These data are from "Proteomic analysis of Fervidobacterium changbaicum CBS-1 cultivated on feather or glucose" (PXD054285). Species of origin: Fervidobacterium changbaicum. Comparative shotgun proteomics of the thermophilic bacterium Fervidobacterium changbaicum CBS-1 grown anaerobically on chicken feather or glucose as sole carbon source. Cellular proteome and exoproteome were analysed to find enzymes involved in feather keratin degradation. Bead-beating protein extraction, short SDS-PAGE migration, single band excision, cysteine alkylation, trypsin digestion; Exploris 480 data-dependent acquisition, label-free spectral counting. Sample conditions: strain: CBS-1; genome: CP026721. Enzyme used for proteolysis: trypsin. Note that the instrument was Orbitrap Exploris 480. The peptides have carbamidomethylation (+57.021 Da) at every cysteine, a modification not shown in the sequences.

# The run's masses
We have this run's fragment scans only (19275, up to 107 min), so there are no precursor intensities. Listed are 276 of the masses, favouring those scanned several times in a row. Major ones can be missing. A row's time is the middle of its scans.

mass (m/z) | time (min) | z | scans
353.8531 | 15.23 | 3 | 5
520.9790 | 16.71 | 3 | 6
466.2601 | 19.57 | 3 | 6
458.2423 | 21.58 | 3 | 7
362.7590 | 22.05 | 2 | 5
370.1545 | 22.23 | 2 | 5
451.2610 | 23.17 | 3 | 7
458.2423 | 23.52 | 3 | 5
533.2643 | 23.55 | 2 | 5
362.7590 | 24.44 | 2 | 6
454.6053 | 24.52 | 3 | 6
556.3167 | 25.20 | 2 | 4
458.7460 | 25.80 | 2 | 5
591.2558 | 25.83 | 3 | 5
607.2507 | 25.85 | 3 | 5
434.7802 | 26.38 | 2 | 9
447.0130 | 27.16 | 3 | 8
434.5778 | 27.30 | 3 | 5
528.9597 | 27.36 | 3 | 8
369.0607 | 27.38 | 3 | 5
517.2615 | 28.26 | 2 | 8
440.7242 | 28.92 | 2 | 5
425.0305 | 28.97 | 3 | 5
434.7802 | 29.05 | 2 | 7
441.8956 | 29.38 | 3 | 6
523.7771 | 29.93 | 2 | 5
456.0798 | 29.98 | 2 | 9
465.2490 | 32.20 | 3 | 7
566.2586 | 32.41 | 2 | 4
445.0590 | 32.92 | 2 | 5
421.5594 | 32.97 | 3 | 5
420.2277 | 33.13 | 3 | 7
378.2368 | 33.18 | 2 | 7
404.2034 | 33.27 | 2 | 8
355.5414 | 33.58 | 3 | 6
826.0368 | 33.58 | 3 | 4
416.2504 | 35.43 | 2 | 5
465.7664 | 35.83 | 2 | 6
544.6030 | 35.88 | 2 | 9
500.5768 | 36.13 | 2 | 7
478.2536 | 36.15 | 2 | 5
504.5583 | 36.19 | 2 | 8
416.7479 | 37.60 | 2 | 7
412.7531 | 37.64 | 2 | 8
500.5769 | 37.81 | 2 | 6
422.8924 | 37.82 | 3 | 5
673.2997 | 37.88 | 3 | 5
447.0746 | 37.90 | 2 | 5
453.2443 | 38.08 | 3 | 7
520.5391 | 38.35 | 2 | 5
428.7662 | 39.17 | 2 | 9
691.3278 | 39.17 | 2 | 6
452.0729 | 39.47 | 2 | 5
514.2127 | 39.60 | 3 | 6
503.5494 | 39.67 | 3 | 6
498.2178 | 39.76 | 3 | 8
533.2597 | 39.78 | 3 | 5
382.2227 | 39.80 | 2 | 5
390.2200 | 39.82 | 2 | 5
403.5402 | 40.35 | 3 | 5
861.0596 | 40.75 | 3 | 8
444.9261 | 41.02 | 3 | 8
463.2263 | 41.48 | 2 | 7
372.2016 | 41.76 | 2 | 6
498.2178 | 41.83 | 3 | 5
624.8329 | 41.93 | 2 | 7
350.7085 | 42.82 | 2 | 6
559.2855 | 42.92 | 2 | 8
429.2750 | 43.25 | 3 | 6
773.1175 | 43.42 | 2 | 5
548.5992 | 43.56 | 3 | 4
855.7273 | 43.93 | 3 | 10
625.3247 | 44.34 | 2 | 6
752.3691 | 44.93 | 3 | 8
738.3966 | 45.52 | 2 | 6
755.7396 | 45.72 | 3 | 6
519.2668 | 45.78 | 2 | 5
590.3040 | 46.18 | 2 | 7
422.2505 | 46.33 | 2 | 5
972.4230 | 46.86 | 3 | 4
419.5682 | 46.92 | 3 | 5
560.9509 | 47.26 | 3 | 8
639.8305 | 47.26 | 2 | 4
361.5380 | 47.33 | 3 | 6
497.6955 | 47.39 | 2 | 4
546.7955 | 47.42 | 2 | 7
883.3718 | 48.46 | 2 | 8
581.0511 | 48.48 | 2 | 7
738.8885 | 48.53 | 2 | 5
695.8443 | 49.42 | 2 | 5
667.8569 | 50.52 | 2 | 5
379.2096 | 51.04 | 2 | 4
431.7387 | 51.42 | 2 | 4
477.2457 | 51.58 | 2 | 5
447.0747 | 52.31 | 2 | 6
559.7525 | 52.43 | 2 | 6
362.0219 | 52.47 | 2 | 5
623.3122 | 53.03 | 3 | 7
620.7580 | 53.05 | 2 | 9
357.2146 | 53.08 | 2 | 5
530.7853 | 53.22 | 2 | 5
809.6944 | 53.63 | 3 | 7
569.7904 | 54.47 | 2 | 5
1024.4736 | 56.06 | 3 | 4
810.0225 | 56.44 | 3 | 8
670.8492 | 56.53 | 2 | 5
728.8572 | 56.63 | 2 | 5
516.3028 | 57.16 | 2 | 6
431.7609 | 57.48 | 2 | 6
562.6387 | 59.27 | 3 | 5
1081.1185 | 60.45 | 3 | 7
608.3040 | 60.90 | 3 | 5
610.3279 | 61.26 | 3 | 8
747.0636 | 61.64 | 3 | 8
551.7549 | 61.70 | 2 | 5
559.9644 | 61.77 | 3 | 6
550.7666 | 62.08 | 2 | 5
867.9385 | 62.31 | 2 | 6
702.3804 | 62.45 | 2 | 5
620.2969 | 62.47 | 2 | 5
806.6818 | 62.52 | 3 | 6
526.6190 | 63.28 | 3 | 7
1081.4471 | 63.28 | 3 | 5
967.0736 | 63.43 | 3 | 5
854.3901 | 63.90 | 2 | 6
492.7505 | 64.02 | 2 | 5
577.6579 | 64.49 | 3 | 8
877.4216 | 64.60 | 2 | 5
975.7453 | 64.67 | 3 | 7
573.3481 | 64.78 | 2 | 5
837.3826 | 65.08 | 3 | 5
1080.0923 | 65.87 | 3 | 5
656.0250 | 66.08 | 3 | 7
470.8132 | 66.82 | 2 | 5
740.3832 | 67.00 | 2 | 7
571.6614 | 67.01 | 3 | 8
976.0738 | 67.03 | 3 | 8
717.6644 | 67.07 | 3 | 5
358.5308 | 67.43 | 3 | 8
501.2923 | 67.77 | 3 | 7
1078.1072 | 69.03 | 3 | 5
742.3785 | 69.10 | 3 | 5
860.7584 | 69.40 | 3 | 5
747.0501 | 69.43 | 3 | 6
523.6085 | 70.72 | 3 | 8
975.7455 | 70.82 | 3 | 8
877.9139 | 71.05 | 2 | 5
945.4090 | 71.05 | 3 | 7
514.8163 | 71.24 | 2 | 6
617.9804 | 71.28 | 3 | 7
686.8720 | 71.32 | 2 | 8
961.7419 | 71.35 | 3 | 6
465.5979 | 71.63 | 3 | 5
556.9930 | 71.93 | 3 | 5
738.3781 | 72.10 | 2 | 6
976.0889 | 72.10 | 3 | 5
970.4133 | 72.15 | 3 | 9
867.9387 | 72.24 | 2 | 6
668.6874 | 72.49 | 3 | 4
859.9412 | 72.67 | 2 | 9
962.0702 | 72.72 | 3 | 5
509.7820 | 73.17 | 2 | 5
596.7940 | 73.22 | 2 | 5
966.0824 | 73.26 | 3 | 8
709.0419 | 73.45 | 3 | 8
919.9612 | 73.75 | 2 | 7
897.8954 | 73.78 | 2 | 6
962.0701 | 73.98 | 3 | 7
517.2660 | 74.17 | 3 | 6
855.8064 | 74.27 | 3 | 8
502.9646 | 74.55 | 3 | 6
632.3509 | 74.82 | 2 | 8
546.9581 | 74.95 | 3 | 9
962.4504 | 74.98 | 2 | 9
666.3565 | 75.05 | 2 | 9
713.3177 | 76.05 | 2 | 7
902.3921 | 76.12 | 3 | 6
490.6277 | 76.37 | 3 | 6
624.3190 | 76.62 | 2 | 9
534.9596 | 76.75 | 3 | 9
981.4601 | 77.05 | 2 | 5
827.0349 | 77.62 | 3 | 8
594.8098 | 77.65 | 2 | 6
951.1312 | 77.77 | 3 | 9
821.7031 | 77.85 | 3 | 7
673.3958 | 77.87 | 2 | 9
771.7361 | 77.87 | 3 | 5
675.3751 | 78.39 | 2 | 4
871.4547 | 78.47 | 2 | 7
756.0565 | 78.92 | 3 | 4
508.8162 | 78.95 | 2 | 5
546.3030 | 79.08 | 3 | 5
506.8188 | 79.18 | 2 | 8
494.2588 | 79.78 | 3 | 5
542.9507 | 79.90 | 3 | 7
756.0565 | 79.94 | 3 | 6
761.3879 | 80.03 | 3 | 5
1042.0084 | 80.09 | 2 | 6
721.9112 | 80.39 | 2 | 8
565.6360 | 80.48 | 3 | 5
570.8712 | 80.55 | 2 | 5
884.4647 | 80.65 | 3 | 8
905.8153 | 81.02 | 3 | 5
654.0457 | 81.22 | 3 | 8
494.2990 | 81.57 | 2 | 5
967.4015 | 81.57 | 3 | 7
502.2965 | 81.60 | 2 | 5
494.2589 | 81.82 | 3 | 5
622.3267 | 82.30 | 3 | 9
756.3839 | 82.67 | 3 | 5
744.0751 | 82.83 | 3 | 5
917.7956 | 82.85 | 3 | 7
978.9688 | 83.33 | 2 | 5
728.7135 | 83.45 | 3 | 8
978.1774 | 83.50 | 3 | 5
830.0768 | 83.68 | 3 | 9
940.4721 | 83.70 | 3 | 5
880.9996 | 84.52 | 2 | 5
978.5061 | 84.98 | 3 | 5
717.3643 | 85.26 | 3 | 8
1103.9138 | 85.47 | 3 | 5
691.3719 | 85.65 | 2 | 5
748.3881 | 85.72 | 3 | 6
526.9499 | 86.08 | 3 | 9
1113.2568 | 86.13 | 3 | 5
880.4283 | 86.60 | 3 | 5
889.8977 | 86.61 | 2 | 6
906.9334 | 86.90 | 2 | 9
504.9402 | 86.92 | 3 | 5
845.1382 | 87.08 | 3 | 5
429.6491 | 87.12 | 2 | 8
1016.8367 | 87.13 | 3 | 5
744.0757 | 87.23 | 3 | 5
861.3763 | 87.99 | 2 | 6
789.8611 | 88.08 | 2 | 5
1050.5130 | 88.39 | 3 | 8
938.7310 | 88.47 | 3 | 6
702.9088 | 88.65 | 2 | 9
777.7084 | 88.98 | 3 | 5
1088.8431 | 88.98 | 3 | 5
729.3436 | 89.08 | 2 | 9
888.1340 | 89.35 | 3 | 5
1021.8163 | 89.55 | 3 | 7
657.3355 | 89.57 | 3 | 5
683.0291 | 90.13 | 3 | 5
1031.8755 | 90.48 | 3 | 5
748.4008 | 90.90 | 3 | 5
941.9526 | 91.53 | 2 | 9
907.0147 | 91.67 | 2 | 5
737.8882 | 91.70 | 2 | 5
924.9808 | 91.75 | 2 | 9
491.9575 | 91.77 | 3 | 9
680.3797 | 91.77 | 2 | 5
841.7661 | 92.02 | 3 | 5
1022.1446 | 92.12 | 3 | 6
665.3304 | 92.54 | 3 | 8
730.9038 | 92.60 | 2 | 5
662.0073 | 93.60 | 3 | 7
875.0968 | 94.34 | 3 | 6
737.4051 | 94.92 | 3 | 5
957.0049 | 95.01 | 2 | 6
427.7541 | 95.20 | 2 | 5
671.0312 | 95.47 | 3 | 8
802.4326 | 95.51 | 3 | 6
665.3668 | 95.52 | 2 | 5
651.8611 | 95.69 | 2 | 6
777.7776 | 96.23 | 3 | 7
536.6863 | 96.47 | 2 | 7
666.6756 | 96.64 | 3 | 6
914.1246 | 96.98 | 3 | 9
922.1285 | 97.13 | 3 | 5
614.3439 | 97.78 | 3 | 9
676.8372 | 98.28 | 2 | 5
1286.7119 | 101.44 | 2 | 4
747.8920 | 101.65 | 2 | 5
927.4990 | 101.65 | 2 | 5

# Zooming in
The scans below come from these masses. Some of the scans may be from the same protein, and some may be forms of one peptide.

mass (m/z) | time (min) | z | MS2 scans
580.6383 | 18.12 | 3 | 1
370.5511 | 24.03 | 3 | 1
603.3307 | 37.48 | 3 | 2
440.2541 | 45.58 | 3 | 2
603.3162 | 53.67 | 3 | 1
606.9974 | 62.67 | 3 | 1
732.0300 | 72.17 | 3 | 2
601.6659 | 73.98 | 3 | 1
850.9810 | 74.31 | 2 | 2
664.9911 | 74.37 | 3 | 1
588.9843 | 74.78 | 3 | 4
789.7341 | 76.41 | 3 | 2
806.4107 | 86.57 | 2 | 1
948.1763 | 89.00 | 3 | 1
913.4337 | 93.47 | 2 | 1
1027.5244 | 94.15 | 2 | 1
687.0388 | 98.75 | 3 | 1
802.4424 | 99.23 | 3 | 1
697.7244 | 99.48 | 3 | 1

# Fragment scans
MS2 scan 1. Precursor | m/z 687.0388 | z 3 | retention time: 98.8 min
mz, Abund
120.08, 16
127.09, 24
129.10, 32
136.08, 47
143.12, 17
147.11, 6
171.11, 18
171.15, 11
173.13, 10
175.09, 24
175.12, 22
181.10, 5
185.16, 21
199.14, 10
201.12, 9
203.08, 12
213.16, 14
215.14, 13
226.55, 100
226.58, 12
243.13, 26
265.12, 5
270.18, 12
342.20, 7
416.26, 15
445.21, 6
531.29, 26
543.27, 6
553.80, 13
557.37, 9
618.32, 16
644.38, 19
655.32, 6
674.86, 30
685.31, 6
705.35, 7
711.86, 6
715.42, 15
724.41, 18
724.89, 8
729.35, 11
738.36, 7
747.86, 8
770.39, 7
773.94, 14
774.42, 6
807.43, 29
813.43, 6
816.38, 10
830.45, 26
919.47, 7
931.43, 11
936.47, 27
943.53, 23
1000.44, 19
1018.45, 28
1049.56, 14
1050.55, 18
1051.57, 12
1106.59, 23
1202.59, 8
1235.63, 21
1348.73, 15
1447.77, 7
Candidate: AMIELFNAQNEIQVIGIR
Confidence: 90%
Other candidates: -
Interpreted peaks: 120.08 immonium F, 175.09 a2, 175.12 y1, 203.08 b2, 445.21 b4, 557.37 y5, 705.35 b6

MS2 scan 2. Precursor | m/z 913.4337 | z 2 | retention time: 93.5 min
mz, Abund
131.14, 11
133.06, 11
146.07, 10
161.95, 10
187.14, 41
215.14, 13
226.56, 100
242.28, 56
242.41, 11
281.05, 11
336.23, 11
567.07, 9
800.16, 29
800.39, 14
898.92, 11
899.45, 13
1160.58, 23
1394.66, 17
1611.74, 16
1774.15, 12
Candidate: TIGCSFNFYFTEAIR
Confidence: 90%
Other candidates: -
From: Alpha-amylase (CBS1_07165, A0ABX5QSZ2)
Interpreted peaks: 187.14 a2, 215.14 b2, 899.45 y7, 1160.58 y9, 1394.66 y11, 1611.74 y13

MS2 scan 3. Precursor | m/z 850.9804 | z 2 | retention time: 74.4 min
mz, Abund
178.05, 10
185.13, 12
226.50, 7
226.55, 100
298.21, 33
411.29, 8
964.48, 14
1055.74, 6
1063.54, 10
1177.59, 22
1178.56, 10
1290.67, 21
Candidate: AILILNVESSNAVTTR
Confidence: 90%
Other candidates: -
Interpreted peaks: 185.13 b2, 298.21 b3, 411.29 b4, 964.48 y9, 1063.54 y10, 1177.59 y11, 1290.67 y12

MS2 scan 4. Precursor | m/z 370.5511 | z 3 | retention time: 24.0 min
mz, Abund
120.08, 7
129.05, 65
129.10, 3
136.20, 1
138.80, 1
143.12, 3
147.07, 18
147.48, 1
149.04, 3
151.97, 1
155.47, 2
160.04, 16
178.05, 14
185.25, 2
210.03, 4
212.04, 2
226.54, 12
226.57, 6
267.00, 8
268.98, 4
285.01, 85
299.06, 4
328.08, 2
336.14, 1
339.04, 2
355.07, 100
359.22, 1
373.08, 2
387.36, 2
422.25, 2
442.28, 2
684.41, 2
Candidate: KGIEFLM[+15.9949]KK
Confidence: 60%
Other candidates: something else (confidence 40%)
From: Dihydrolipoyl dehydrogenase (lpdA, A0ABX5QR84), if the peptide is right
Interpreted peaks: 120.08 immonium F, 129.10 y1-H2O, 422.25 y3

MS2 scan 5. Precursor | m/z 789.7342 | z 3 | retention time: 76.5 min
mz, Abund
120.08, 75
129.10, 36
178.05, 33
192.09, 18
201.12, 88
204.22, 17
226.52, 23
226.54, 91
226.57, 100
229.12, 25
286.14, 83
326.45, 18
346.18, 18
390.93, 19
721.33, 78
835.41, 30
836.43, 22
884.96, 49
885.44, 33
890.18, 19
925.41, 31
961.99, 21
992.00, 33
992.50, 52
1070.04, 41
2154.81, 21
Candidate: DLGVDVVIESTGKFTERDGAMK
Confidence: 60%
Other candidates: something else (confidence 40%)
Interpreted peaks: 120.08 immonium F, 129.10 y1-H2O, 201.12 a2, 229.12 b2, 286.14 b3, 835.41 y15++, 884.96 y16++, 992.00 y18++, 992.50 y18++ 13C, 1070.04 y20++

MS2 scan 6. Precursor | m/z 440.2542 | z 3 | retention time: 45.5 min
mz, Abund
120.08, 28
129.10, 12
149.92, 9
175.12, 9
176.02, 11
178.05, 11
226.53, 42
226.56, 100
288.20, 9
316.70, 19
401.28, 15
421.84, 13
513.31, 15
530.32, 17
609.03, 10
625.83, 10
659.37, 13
Candidate: LRKDFEELLR
Confidence: 99%
Other candidates: -
Interpreted peaks: 120.08 immonium F, 175.12 y1, 288.20 y2, 401.28 y3, 513.31 b4, 530.32 y4, 659.37 y5

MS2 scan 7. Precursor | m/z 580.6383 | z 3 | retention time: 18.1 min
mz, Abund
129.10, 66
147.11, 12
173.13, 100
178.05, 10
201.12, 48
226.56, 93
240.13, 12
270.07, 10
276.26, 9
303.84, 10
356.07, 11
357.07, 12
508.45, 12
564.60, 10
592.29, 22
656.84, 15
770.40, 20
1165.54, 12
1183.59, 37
Candidate: TVVEKPMKDHEDALK
Confidence: 60%
Other candidates: something else (confidence 40%)
Interpreted peaks: 129.10 y1-H2O, 147.11 y1, 173.13 a2, 201.12 b2, 592.29 y10++, 770.40 y13++, 1183.59 y10

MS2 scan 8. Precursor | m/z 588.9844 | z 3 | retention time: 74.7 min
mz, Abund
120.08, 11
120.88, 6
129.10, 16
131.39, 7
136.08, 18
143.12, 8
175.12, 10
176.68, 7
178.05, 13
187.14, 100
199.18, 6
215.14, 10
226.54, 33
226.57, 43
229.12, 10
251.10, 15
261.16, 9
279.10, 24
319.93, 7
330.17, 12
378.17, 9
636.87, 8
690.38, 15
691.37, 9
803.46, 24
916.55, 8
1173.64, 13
Candidate: TLDYVEQIISDKVNK
Confidence: 99%
Other candidates: -
Interpreted peaks: 129.10 y1-H2O, 136.08 immonium Y, 187.14 a2, 215.14 b2, 229.12 int. LD, 251.10 int. DY-CO, 261.16 y2, 279.10 int. DY, 330.17 b3, 636.87 y11++, 690.38 y6, 803.46 y7, 916.55 y8, 1173.64 y10

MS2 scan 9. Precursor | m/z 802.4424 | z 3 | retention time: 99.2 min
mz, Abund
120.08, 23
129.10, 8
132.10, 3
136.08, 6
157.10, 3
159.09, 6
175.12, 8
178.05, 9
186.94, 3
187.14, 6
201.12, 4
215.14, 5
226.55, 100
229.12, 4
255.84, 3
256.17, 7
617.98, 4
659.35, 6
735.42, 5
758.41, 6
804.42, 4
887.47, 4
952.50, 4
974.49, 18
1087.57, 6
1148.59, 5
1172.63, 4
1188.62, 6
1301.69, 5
Candidate: unidentified
Some peaks fit a peptide that may have been co-isolated: VGVLISSGMGGFLTLSEQNEVLR/3 at m/z 802.76, with 157.10 b2, 175.12 y1, 256.17 b3, 758.41 y6, 974.49 y8, 1087.57 y9, 1188.62 y10

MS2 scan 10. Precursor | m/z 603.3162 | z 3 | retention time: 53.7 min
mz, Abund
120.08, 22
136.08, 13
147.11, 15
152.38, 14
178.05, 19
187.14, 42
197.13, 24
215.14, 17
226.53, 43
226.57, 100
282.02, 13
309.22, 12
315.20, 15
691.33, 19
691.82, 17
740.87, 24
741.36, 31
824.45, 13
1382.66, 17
Candidate: not identified

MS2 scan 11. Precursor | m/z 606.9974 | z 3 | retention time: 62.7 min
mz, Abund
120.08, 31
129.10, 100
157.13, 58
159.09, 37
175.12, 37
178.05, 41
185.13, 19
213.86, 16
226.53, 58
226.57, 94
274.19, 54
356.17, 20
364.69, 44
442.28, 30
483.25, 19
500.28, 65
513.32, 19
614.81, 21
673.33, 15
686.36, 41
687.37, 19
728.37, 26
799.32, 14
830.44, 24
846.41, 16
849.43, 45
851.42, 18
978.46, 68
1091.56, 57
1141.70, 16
Candidate: AIEDGKYVIGM[+15.9949]IAPAVR
Confidence: 45%
Other candidates: AIEEGKYVIGM[+15.9949]VAPAVR (confidence 45%)
Another sequence also explains some of the peaks.
Interpreted peaks, assuming the first: 157.13 a2, 175.12 y1, 185.13 b2, 274.19 y2, 442.28 y4, 513.32 y5
Apparently also in the isolation window: KFESVHLEYWPEVR/3 at m/z 606.98, with 500.28 y4, 686.36 y5, 849.43 y6, 1091.56 y8

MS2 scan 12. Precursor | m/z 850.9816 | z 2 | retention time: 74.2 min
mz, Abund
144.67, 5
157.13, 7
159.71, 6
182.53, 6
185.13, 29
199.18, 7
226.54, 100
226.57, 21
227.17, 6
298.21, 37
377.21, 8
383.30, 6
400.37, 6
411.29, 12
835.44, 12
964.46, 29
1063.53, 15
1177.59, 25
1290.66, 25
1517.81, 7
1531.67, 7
Same precursor as scan 3 and at about the same time. Recurring here: that scan's b2, b3, b4, y9, y10, y11 and y12.
Candidate: AILILNVESSNAVTTR
Confidence: 99%
Other candidates: -
Interpreted peaks: 157.13 a2, 185.13 b2, 199.18 int. IL-CO, 227.17 int. IL, 298.21 b3, 377.21 y3, 383.30 a4, 411.29 b4, 835.44 y8, 964.46 y9, 1063.53 y10, 1177.59 y11, 1290.66 y12

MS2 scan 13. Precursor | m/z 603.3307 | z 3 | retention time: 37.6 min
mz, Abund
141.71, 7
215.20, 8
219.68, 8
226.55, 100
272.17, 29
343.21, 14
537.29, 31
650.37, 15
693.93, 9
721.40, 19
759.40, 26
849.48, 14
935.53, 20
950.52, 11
Candidate: SSIRDTVVTGAALGHPAR
Confidence: 90%
Other candidates: -
Interpreted peaks: 343.21 y3, 537.29 y5, 650.37 y6, 721.40 y7, 759.40 b7, 849.48 y9, 950.52 y10

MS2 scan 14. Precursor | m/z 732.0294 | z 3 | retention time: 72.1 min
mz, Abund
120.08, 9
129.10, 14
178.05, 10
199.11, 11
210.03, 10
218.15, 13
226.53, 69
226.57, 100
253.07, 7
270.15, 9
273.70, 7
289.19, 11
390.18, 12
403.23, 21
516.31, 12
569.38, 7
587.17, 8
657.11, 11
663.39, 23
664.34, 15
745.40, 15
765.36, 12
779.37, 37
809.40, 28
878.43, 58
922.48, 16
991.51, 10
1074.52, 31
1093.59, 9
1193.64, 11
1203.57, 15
Candidate: LDRLM[+15.9949]ETQAEISAM[+15.9949]RNQR
Confidence: 60%
Other candidates: something else (confidence 40%)
Interpreted peaks: 878.43 y7, 991.51 y8, 1074.52 b9, 1203.57 b10
Apparently also in the isolation window: TPATGIIPYM[+15.9949]VQR/2 at m/z 731.89, with 199.11 b2, 270.15 b3, 809.40 y6, 922.48 y7, 1193.64 y10

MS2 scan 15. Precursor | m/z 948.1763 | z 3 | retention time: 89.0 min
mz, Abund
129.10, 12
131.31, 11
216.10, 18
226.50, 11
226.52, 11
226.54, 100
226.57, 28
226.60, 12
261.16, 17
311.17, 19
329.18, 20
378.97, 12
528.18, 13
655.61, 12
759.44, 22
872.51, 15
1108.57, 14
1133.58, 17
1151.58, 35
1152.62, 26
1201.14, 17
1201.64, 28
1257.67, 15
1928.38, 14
Candidate: ISQLVSSQGLSETDRVDVIVENVINK
Confidence: 60%
Other candidates: something else (confidence 40%)
Interpreted peaks: 129.10 y1-H2O, 261.16 y2, 311.17 b3-H2O, 329.18 b3, 1151.58 y21++, 1201.14 y22++, 1201.64 y22++ 13C, 1257.67 y23++

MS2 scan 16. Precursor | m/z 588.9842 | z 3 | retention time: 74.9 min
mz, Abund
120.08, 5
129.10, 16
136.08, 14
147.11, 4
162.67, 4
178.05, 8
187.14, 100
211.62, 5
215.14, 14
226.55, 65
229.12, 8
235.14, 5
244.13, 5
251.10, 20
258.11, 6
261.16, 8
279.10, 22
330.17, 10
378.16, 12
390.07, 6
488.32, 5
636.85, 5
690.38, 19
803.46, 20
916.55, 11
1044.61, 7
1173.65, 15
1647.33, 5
Same precursor as scan 8 and at about the same time. The peaks in common include that scan's b2, b3, y2, y6, y7, y8 and y10.
Candidate: TLDYVEQIISDKVNK
Confidence: 99%
Other candidates: -
Interpreted peaks: 129.10 y1-H2O, 136.08 immonium Y, 147.11 y1, 187.14 a2, 215.14 b2, 229.12 int. LD, 244.13 y2-NH3, 251.10 int. DY-CO, 258.11 int. EQ, 261.16 y2, 279.10 int. DY, 330.17 b3, 378.16 int. DYV, 488.32 y4, 690.38 y6, 803.46 y7, 916.55 y8, 1044.61 y9, 1173.65 y10

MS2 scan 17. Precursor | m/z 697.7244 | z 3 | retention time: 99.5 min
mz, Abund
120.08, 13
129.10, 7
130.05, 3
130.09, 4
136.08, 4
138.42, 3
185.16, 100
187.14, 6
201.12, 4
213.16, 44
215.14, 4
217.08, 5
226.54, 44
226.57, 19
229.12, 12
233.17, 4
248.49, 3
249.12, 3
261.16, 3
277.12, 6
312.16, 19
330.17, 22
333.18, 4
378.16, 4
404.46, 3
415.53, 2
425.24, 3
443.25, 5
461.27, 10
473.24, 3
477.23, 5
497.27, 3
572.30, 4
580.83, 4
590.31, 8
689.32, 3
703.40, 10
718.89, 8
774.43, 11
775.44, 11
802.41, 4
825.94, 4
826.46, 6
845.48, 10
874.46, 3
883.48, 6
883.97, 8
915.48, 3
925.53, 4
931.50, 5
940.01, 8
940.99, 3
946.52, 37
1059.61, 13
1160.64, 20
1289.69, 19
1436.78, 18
Candidate: LVIDTLFETITAALEKGEK
Confidence: 98%
Other candidates: -
Interpreted peaks: 120.08 immonium F, 129.10 y1-H2O, 130.09 y1-NH3, 185.16 a2, 187.14 int. TL-CO, 201.12 int. ID-CO, 213.16 b2, 215.14 int. TL, 217.08 int. DT, 229.12 int. ID, 233.17 int. LF-CO, 249.12 int. FE-CO, 261.16 int. LF, 277.12 int. FE, 312.16 int. IDT-H2O, 330.17 int. IDT, 333.18 y3, 378.16 int. FET, 443.25 y4-H2O, 461.27 y4, 477.23 int. DTLF, 572.30 y5-H2O, 580.83 y11++, 590.31 y5, 703.40 y6, 718.89 y13++, 774.43 y7, 775.44 y14++, 825.94 y15++, 845.48 y8, 874.46 y16-H2O++, 883.48 y16++, 931.50 b8, 940.01 y17++, 946.52 y9, 1059.61 y10, 1160.64 y11, 1289.69 y12, 1436.78 y13

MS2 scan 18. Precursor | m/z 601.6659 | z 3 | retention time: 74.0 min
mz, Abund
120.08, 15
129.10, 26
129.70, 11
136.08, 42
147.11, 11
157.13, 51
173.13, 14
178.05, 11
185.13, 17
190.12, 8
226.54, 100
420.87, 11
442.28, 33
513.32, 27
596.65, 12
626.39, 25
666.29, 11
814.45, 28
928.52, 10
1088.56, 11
Candidate: AIEDGKYVIGMIAPAVR
Confidence: 90%
Other candidates: -
Interpreted peaks: 136.08 immonium Y, 157.13 a2, 185.13 b2, 442.28 y4, 513.32 y5, 626.39 y6, 814.45 y8

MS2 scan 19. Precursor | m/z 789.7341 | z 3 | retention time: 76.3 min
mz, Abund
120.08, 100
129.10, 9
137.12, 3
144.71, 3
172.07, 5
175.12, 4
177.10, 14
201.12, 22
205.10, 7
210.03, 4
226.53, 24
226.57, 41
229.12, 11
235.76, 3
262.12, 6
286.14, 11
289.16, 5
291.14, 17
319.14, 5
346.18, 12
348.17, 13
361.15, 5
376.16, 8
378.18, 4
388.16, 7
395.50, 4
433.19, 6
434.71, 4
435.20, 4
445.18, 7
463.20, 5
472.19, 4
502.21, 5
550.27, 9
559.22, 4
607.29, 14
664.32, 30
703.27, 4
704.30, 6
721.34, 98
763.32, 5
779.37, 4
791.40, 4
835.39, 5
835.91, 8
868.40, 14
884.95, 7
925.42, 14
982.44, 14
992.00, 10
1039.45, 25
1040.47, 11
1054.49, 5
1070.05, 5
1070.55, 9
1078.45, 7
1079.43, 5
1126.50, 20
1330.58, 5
Candidate: DLGVDVVIESTGKFTERDGAMK
Confidence: 60%
Other candidates: something else (confidence 40%)
Interpreted peaks: 120.08 immonium F, 129.10 y1-H2O, 201.12 a2, 229.12 b2, 286.14 b3, 884.95 y16++, 992.00 y18++, 1054.49 y9, 1070.05 y20++, 1070.55 y20++ 13C

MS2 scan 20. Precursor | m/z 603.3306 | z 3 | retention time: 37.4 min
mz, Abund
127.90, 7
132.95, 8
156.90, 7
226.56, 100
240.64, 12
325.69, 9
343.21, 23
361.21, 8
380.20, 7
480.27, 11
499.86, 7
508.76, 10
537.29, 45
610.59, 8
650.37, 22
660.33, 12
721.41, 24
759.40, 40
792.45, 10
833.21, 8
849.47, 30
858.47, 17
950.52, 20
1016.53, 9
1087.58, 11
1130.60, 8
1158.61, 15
Same precursor as scan 13 and at about the same time. The peaks in common include scan 13's b7, y3, y5, y6, y7, y9 and y10.
Candidate: SSIRDTVVTGAALGHPAR
Confidence: 99%
Other candidates: -
Interpreted peaks: 240.64 y4++, 325.69 y6++, 343.21 y3, 361.21 y7++, 380.20 b7++, 480.27 y4, 537.29 y5, 650.37 y6, 660.33 b6, 721.41 y7, 759.40 b7, 792.45 y8, 849.47 y9, 858.47 b8, 950.52 y10, 1016.53 b10, 1087.58 b11, 1158.61 b12

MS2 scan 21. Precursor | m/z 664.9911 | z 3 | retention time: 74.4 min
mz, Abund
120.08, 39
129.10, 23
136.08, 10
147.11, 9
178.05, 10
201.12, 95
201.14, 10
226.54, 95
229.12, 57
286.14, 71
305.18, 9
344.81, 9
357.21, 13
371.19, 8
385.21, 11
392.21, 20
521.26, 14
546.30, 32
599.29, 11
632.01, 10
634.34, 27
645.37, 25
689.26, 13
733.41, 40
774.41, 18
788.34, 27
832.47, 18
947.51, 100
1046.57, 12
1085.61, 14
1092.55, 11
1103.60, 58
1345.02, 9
Candidate: AHAYDMVINGFEVGGGSIR
Confidence: 90%
Other candidates: -
From: Aspartate--tRNA ligase (aspS, A0ABX5QSK6)
Interpreted peaks: 120.08 immonium F, 136.08 immonium Y, 546.30 y6, 645.37 y7, 774.41 y8, 788.34 b7, 1092.55 y11

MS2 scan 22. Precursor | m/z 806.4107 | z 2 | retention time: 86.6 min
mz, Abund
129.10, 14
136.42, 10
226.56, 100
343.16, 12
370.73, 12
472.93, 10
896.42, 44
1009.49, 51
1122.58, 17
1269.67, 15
Candidate: AGVDFLLTNTFSGNR
Confidence: 90%
Other candidates: -
Interpreted peaks: 343.16 b4, 896.42 y8, 1009.49 y9, 1122.58 y10, 1269.67 y11

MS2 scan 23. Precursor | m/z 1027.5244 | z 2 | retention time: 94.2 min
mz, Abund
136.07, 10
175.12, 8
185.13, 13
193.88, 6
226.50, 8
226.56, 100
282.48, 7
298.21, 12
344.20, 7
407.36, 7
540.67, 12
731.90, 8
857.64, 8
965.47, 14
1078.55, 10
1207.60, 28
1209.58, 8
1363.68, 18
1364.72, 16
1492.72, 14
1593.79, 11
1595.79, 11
Candidate: ALLYTEGVELDFTQDAIR
Confidence: 99%
Other candidates: -
Interpreted peaks: 136.07 immonium Y, 175.12 y1, 185.13 b2, 298.21 b3, 965.47 y8, 1078.55 y9, 1207.60 y10, 1363.68 y12, 1492.72 y13, 1593.79 y14

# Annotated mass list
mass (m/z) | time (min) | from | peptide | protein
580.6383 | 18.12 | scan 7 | TVVEKPMKDHEDALK (uncertain) | -
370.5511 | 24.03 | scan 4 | KGIEFLM[+15.9949]KK (uncertain) | lpdA, if the peptide is right
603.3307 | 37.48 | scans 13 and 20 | SSIRDTVVTGAALGHPAR | -
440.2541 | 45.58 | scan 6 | LRKDFEELLR | -
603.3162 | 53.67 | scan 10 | no label | -
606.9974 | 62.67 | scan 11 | AIEDGKYVIGM[+15.9949]IAPAVR (only a guess) | -
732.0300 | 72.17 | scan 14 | LDRLM[+15.9949]ETQAEISAM[+15.9949]RNQR (uncertain) | -
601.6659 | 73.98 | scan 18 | AIEDGKYVIGMIAPAVR | -
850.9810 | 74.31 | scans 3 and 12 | AILILNVESSNAVTTR | -
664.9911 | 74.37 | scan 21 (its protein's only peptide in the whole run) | AHAYDMVINGFEVGGGSIR | aspS (rests on one peptide)
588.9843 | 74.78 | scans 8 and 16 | TLDYVEQIISDKVNK | -
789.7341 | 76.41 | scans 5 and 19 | DLGVDVVIESTGKFTERDGAMK (uncertain) | -
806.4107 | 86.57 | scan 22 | AGVDFLLTNTFSGNR | -
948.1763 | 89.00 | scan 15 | ISQLVSSQGLSETDRVDVIVENVINK (uncertain) | -
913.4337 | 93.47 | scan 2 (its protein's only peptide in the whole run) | TIGCSFNFYFTEAIR | Alpha-amylase (A0ABX5QSZ2) (rests on one peptide)
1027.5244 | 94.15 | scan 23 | ALLYTEGVELDFTQDAIR | -
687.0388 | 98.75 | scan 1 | AMIELFNAQNEIQVIGIR | -
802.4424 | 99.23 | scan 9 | no label | -
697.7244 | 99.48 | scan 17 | LVIDTLFETITAALEKGEK | -